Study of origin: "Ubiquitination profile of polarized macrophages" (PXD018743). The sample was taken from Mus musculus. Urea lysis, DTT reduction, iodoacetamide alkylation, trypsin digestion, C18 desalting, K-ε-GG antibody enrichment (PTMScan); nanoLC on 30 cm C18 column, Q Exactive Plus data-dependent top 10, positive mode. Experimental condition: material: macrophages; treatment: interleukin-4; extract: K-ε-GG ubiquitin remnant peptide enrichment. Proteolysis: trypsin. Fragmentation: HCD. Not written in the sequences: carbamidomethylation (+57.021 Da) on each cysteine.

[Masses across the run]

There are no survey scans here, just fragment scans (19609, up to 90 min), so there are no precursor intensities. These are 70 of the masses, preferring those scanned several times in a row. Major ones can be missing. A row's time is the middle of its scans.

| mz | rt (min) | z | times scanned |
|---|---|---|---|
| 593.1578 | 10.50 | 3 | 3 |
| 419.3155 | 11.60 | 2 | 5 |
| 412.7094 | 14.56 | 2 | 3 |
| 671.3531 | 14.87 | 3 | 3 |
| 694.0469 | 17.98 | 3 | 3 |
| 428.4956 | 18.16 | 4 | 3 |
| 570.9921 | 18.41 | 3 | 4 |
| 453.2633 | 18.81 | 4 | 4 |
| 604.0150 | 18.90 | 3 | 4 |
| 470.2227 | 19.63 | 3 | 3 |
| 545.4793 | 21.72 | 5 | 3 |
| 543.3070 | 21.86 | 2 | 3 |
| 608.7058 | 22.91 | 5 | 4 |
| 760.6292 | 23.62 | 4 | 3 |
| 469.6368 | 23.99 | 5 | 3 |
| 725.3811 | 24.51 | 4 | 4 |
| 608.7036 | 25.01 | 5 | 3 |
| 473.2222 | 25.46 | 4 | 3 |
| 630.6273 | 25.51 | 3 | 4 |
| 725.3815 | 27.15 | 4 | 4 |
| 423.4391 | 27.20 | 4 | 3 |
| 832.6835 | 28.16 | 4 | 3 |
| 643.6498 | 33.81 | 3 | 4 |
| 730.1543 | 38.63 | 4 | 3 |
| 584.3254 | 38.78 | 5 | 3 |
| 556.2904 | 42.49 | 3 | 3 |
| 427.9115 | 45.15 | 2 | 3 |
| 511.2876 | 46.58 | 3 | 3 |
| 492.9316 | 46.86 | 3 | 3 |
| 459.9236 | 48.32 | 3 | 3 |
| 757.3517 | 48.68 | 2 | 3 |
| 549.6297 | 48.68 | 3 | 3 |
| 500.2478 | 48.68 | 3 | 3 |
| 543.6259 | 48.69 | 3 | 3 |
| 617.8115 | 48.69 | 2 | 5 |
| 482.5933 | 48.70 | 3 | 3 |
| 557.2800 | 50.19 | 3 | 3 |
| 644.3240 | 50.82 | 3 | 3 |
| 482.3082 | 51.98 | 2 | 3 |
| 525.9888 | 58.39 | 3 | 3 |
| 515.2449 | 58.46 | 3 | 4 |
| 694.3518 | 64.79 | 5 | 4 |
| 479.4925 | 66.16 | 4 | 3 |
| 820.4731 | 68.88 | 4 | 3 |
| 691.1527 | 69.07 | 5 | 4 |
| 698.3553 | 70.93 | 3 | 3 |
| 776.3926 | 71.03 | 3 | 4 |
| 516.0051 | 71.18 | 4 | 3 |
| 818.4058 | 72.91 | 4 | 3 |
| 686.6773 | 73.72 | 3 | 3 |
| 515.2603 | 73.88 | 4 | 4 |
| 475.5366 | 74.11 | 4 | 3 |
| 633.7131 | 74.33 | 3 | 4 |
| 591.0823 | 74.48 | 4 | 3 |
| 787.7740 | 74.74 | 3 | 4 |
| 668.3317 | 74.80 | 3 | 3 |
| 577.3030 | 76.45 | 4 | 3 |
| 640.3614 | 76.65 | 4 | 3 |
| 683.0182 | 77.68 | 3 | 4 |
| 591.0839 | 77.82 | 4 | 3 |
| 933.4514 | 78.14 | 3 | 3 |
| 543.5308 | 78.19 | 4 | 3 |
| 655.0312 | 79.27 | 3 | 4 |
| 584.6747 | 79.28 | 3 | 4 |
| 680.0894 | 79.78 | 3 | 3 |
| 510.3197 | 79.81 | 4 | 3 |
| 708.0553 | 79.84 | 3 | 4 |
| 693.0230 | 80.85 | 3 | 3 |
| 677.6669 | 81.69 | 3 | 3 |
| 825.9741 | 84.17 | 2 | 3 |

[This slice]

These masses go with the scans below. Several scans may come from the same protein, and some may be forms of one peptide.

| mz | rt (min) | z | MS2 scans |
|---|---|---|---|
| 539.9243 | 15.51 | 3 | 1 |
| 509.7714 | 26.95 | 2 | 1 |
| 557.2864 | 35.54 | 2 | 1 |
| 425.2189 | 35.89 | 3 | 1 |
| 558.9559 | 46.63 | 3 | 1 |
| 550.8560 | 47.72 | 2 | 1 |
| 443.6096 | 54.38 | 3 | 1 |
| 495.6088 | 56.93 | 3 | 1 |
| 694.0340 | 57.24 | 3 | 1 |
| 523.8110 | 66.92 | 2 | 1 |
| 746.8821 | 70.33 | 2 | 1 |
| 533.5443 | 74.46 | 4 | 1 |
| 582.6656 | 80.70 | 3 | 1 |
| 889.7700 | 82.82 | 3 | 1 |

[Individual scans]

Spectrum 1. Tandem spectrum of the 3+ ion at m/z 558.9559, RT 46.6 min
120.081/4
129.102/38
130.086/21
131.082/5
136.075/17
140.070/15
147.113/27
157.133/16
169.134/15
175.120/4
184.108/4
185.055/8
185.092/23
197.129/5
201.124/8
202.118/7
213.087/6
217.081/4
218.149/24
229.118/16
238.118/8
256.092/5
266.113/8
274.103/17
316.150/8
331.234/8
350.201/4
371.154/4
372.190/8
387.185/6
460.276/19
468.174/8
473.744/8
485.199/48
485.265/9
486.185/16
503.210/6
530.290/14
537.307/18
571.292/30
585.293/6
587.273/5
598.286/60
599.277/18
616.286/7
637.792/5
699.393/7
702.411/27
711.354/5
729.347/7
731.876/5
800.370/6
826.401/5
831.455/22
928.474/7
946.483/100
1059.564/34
Explained peaks:
mz,ion
147.11,y1
218.15,y2
331.23,y3
460.28,y4
702.41,y5
831.46,y6
946.48,y7
473.74,y7^2
1059.56,y8
530.29,y8^2
503.21,b5
616.29,b6
729.35,b12^2
129.10,y1-H2O
130.09,y1-NH3
201.12,y2-NH3
928.47,y7-H2O
213.09,b2-NH3
371.15,b4-NH3
485.20,b5-H2O
486.19,b5-NH3
598.29,b6-H2O
711.35,b7-H2O
826.40,b8-H2O
202.12,a2
229.12,DL internal
256.09,ASD-H2O internal
274.10,ASD internal
316.15,SDL internal
387.19,ASDL internal
Peptide call: QTASDLLDEK[GG]EIAK - 99%

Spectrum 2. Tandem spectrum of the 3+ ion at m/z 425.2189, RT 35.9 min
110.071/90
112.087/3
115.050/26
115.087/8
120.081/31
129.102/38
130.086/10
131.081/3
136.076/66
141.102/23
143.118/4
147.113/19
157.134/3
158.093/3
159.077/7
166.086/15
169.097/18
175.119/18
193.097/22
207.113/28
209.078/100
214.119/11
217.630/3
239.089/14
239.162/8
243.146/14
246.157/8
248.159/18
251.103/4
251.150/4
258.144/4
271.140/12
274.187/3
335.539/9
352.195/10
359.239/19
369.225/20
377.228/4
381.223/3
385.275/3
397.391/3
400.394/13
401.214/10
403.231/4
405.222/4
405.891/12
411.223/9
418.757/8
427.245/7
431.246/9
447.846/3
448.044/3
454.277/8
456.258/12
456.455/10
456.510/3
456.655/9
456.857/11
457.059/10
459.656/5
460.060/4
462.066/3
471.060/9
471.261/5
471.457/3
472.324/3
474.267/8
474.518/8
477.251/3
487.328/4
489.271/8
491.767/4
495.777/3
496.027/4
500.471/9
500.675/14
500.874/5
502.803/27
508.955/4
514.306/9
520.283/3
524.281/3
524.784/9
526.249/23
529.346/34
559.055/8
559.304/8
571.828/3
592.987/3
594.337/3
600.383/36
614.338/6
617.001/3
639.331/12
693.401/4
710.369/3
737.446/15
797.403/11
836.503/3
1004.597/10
Explained peaks:
mz,ion
147.11,y1
248.16,y2
411.22,y3
526.25,y4
639.33,y5
710.37,y6
797.40,y7
477.25,b3
129.10,y1-H2O
130.09,y1-NH3
207.11,a2
136.08,immonium Y
Peptide call: AYK[GG]SALDYTK - 99%

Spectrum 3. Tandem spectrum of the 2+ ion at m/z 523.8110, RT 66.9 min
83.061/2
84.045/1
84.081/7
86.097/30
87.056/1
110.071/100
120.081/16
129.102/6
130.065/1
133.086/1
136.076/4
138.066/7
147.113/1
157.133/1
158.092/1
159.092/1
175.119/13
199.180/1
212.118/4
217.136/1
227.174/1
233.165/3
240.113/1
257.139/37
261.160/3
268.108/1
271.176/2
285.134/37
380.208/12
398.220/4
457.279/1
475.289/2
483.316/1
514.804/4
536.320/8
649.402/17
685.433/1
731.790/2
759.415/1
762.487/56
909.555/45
Explained peaks:
mz,ion
175.12,y1
536.32,y4
649.40,y5
762.49,y6
909.56,y7
285.13,b2
398.22,b3
759.42,b6
158.09,y1-NH3
271.18,y2-NH3
257.14,a2
514.80,precursor-H2O^2
199.18,LL-CO internal
227.17,LL internal
233.17,FL-CO internal
261.16,FL internal
475.29,FLLT internal
86.10,immonium L/I
110.07,immonium H
120.08,immonium F
Peptide call: HFLLTFIR - 99%

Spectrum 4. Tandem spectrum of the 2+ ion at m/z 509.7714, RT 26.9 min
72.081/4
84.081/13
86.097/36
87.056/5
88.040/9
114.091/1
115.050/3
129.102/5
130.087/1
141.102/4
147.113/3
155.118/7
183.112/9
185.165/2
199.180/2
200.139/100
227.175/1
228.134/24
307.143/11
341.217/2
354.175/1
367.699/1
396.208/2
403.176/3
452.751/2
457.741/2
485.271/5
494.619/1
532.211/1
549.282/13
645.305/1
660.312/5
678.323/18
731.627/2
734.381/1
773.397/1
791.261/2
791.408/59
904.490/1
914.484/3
Explained peaks:
mz,ion
147.11,y1
307.14,y2
549.28,y3
678.32,y4
791.41,y5
396.21,y5^2
904.49,y6
452.75,y6^2
228.13,b2
341.22,b3
129.10,y1-H2O
130.09,y1-NH3
660.31,y4-H2O
773.40,y5-H2O
87.06,a1
200.14,a2
199.18,IL-CO internal
227.18,IL internal
403.18,K[GG]C internal
485.27,LEK[GG] internal
645.31,LEK[GG]C internal
84.08,immonium K-NH3
86.10,immonium L/I
Peptide call: NILEK[GG]CK - 99%

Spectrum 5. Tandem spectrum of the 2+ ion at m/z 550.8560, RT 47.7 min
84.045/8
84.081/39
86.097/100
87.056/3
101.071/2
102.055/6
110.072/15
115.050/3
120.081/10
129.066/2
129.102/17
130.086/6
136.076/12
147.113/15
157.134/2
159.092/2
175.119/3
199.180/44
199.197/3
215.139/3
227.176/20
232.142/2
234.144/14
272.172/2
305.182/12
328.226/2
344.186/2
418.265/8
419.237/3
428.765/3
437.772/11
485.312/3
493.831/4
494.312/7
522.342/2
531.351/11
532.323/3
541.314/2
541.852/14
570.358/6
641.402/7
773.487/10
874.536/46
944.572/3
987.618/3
Explained peaks:
mz,ion
147.11,y1
234.14,y2
305.18,y3
418.27,y4
531.35,y5
773.49,y6
874.54,y7
437.77,y7^2
987.62,y8
494.31,y8^2
227.18,b2
328.23,b3
570.36,b4
129.10,y1-H2O
130.09,y1-NH3
428.77,y7-H2O^2
485.31,y8-H2O^2
199.18,a2
541.85,precursor-H2O^2
215.14,LT internal
84.08,immonium K-NH3
86.10,immonium L/I
Peptide call: LLTK[GG]LLASK - 99%

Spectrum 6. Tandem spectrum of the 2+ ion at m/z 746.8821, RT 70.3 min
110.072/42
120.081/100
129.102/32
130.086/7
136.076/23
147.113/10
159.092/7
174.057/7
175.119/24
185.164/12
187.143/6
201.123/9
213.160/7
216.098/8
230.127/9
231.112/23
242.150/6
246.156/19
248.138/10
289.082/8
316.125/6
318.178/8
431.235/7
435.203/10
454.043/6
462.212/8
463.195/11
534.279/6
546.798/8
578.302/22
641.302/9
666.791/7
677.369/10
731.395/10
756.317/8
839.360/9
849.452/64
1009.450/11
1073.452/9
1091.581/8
Explained peaks:
mz,ion
175.12,y1
246.16,y2
431.24,y4
578.30,y5
677.37,y6
849.45,y8
1091.58,y9
174.06,b1
289.08,b2
731.40,y7-NH3
318.18,AVF internal
120.08,immonium F
Peptide call: [Acetyl]-MDLK[GG]TAVFNAAR - 99%

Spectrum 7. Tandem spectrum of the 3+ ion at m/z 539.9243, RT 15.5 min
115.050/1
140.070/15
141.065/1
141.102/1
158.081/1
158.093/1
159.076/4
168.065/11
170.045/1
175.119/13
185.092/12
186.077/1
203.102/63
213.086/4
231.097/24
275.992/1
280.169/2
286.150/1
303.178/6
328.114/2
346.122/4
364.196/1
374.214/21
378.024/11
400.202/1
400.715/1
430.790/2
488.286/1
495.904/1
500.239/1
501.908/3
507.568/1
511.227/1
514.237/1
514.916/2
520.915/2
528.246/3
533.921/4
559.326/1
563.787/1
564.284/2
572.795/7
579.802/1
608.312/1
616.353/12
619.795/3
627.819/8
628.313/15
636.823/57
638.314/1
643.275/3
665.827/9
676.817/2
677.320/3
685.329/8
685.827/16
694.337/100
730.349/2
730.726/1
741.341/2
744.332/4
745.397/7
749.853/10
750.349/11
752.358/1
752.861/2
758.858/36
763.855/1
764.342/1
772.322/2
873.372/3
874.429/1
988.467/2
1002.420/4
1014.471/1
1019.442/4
Explained peaks:
mz,ion
175.12,y1
303.18,y2
374.21,y3
616.35,y4
745.40,y5
874.43,y6
572.80,y8^2
636.82,y9^2
694.34,y10^2
758.86,y11^2
231.10,b2
346.12,b3
744.33,b6
873.37,b7
1002.42,b8
158.09,y1-NH3
286.15,y2-NH3
364.20,y5-H2O^2
563.79,y8-H2O^2
564.28,y8-NH3^2
627.82,y9-H2O^2
628.31,y9-NH3^2
685.33,y10-H2O^2
685.83,y10-NH3^2
749.85,y11-H2O^2
750.35,y11-NH3^2
213.09,b2-H2O
328.11,b3-H2O
203.10,a2
533.92,precursor-H2O^3
514.24,DQRN internal
Peptide call: TEDQRNEEK[GG]AQR - 99%

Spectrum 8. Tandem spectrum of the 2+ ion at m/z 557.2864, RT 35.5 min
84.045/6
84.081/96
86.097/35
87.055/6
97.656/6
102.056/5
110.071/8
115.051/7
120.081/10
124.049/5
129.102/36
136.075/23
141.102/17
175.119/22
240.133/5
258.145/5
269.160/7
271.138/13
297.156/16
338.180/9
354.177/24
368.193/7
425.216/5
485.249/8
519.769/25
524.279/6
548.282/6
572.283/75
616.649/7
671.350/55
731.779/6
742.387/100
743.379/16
Explained peaks:
mz,ion
175.12,y1
338.18,y2
485.25,y3
572.28,y4
671.35,y5
742.39,y6
354.18,b2-H2O
425.22,b3-H2O
524.28,b4-H2O
102.06,a1
548.28,precursor-H2O^2
240.13,AVS-H2O internal
258.15,AVS internal
84.05,immonium E-H2O
120.08,immonium F
136.08,immonium Y
Peptide call: EK[GG]AVSFYR - 99%

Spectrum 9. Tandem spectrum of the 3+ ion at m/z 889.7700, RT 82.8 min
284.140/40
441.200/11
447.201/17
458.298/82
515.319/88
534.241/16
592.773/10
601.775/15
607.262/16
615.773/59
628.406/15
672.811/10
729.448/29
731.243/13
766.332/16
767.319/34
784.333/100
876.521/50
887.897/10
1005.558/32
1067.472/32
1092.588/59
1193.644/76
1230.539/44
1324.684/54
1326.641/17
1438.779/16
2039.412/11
Explained peaks:
mz,ion
458.30,y4
515.32,y5
628.41,y6
729.45,y7
876.52,y8
1005.56,y9
1092.59,y10
1193.64,y11
1324.68,y12
441.20,b8^2
1067.47,b9
534.24,b9^2
1230.54,b10
615.77,b10^2
766.33,b7-H2O
767.32,b7-NH3
607.26,b10-NH3^2
284.14,PW internal
447.20,PWY internal
Peptide call: QGTHCTVPWYIMTSEFTLGPTIK - 99%

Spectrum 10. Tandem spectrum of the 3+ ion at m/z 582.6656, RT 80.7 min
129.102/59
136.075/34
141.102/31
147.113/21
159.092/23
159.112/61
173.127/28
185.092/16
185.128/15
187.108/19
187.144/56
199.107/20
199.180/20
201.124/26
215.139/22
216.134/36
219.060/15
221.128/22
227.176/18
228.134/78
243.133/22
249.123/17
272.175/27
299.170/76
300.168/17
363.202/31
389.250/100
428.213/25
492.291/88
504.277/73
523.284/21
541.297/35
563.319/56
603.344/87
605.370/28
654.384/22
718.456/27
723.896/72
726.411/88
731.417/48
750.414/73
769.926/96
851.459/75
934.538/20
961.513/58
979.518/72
Explained peaks:
mz,ion
147.11,y1
389.25,y2
504.28,y3
603.34,y4
750.41,y5
851.46,y6
979.52,y8
228.13,b2
299.17,b3
541.30,b5
654.38,b6
129.10,y1-H2O
961.51,y8-H2O
523.28,b5-H2O
185.13,AL internal
199.18,LL-CO internal
215.14,LE-CO internal
221.13,TF-CO internal
227.18,LL internal
243.13,LE internal
249.12,TF internal
428.21,NALE internal
Peptide call: INALELLGATFVDK[GG]K - 99%

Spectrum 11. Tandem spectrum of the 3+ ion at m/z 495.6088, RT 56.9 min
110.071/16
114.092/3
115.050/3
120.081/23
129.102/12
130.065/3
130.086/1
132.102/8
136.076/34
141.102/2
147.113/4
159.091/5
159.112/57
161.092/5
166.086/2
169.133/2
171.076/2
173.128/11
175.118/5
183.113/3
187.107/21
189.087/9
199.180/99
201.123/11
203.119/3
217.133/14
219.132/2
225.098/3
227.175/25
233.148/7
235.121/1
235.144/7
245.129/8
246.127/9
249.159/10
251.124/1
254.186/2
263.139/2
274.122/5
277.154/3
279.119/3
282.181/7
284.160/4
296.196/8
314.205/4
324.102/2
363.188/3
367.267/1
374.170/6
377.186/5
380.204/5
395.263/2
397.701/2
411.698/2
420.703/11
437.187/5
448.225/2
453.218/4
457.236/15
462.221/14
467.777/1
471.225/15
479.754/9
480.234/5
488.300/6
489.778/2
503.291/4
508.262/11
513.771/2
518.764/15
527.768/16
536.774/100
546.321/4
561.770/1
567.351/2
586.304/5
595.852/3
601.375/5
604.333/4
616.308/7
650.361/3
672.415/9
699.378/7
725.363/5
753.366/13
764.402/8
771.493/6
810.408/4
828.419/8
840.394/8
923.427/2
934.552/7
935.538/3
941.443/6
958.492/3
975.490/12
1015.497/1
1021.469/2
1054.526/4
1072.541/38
Explained peaks:
mz,ion
132.10,y1
233.15,y2
457.24,y4
699.38,y5
828.42,y6
975.49,y7
1072.54,y8
536.77,y8^2
586.30,y9^2
227.18,b2
314.21,b3
114.09,y1-H2O
810.41,y6-H2O
1054.53,y8-H2O
527.77,y8-H2O^2
296.20,b3-H2O
395.26,b4-H2O
199.18,a2
159.11,SV-CO internal
161.09,ST-CO internal
171.08,ST-H2O internal
173.13,LS-CO internal
183.11,LS-H2O internal
187.11,SV internal
189.09,ST internal
201.12,LS internal
217.13,PF-CO internal
225.10,HS internal
245.13,PF internal
284.16,SVP internal
374.17,PFE internal
380.20,K[GG]H internal
616.31,PFEK[GG] internal
753.37,PFEK[GG]H internal
840.39,PFEK[GG]HS internal
110.07,immonium H
120.08,immonium F
Peptide call: LLSVPFEK[GG]HSTL - 99%

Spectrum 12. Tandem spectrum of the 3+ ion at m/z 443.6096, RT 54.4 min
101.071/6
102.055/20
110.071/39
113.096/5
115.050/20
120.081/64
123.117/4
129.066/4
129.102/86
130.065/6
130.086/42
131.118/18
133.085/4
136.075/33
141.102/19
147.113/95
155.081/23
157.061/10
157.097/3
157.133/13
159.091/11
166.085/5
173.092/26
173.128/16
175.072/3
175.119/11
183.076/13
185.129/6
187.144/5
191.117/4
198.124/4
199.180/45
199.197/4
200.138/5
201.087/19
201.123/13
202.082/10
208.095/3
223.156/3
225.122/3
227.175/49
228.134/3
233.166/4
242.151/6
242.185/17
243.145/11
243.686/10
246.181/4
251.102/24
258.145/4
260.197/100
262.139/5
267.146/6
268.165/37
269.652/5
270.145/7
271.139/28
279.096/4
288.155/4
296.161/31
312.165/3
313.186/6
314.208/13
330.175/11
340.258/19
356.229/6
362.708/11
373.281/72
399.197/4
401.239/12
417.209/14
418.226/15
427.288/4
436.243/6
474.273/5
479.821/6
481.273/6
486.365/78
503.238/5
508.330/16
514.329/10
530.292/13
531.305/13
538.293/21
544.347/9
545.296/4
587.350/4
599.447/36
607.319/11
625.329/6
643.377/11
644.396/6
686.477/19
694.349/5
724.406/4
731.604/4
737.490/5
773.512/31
Explained peaks:
mz,ion
147.11,y1
260.20,y2
373.28,y3
187.14,y3^2
486.37,y4
243.69,y4^2
599.45,y5
686.48,y6
773.51,y7
508.33,y8^2
201.09,b2
129.10,y1-H2O
130.09,y1-NH3
242.19,y2-H2O
183.08,b2-H2O
296.16,b3-H2O
538.29,b4-H2O
269.65,b4-H2O^2
270.15,b4-NH3^2
625.33,b5-H2O
102.06,a1
173.09,a2
157.06,SS-H2O internal
157.13,AI-CO internal
173.13,SL-CO internal
175.07,SS internal
185.13,AI internal
199.18,LI-CO internal
201.12,SL internal
227.18,LI internal
288.16,SSL internal
312.17,K[GG]S-H2O internal
314.21,SLI internal
330.18,K[GG]S internal
340.26,LII internal
356.23,IK[GG] internal
399.20,K[GG]SS-H2O internal
401.24,SSLI internal
417.21,K[GG]SS internal
427.29,SLII internal
530.29,IK[GG]SS internal
Peptide call: EAIK[GG]SSLIILK - 99%

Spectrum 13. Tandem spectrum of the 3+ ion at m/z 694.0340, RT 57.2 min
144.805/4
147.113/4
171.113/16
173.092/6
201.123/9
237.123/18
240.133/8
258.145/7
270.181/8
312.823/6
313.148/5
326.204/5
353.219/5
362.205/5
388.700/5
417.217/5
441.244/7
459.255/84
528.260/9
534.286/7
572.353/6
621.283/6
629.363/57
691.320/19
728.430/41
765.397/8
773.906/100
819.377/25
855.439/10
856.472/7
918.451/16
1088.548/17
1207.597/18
Explained peaks:
mz,ion
147.11,y1
362.21,y3
459.26,y4
629.36,y6
728.43,y7
1207.60,y11
773.91,y13^2
855.44,y14^2
171.11,b2
270.18,b3
534.29,b5
258.15,y2-NH3
173.09,y3-NH3^2
441.24,y4-H2O
765.40,y13-NH3^2
353.22,b4-H2O
201.12,VT internal
313.15,PSQ internal
528.26,PK[GG]GM internal
691.32,PK[GG]GMY internal
819.38,PK[GG]GMYQ internal
Peptide call: LGVTYPK[GG]GMYQVGLPSQK - 99%

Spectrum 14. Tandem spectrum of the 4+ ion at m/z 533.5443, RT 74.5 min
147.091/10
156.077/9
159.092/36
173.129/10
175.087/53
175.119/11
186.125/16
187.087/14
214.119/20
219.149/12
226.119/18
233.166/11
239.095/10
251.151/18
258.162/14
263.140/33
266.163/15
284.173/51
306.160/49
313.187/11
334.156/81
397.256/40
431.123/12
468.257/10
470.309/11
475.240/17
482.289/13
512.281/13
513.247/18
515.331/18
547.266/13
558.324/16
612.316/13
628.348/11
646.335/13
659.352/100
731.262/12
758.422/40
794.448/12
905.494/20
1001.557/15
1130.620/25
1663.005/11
Explained peaks:
mz,ion
284.17,y2
397.26,y3
512.28,y4
659.35,y5
758.42,y6
905.49,y7
334.16,b2
547.27,b4
646.34,b5
1001.56,b8
266.16,y2-H2O
306.16,a2
186.13,VN-CO internal
214.12,VN internal
226.12,PQ internal
251.15,IH internal
313.19,VNV internal
468.26,KNPQ internal
513.25,FDIH internal
159.09,immonium W
Peptide call: FWVNVIKNPQFVFDIHK - 99%

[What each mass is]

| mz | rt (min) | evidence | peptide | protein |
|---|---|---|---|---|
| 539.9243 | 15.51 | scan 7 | TEDQRNEEK[GG]AQR | Gnas |
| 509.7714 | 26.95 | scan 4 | NILEK[GG]CK | Sh3tc1 |
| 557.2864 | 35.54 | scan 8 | EK[GG]AVSFYR | Sh3tc1 |
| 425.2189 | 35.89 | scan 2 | AYK[GG]SALDYTK | Sh3tc1 |
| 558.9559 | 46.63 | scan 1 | QTASDLLDEK[GG]EIAK | Fem1c |
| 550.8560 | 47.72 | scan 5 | LLTK[GG]LLASK | Fem1c |
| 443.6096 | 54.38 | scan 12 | EAIK[GG]SSLIILK | Psma5 |
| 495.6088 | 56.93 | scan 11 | LLSVPFEK[GG]HSTL | Pgls |
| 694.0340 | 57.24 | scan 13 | LGVTYPK[GG]GMYQVGLPSQK | Uap1l1 |
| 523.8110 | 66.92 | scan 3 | HFLLTFIR | Plxna1 |
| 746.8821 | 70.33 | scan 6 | [Acetyl]-MDLK[GG]TAVFNAAR | Fem1c |
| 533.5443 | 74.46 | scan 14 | FWVNVIKNPQFVFDIHK | Plxna1 (or a close relative) |
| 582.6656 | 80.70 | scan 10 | INALELLGATFVDK[GG]K | Fem1c |
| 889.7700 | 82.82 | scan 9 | QGTHCTVPWYIMTSEFTLGPTIK | Uap1l1 |

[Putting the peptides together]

- Scans 1, 5, 6 and 10: 4 peptides of Protein fem-1 homolog C (Fem1c, Q8CEF1). These scans cover residues 1-12, 18-26, 245-259 and 562-575 of its 617 residues.
- Scans 2, 4 and 8: 3 peptides of SH3 domain and tetratricopeptide repeats 1 (Sh3tc1, G3X9F6). These scans cover residues 453-459, 1055-1064 and 1138-1145 of its 1346 residues.
- Scans 3 and 14: 2 peptides of Plexin-A1 (Plxna1, P70206). These scans cover residues 1364-1371 and 1747-1763 of its 1894 residues. 1 of the peptides could also come from a close relative.
- Scans 9 and 13: 2 peptides of UDP-N-acetylhexosamine pyrophosphorylase-like protein 1 (Uap1l1, Q3TW96). These scans cover residues 119-136 and 157-179 of its 507 residues.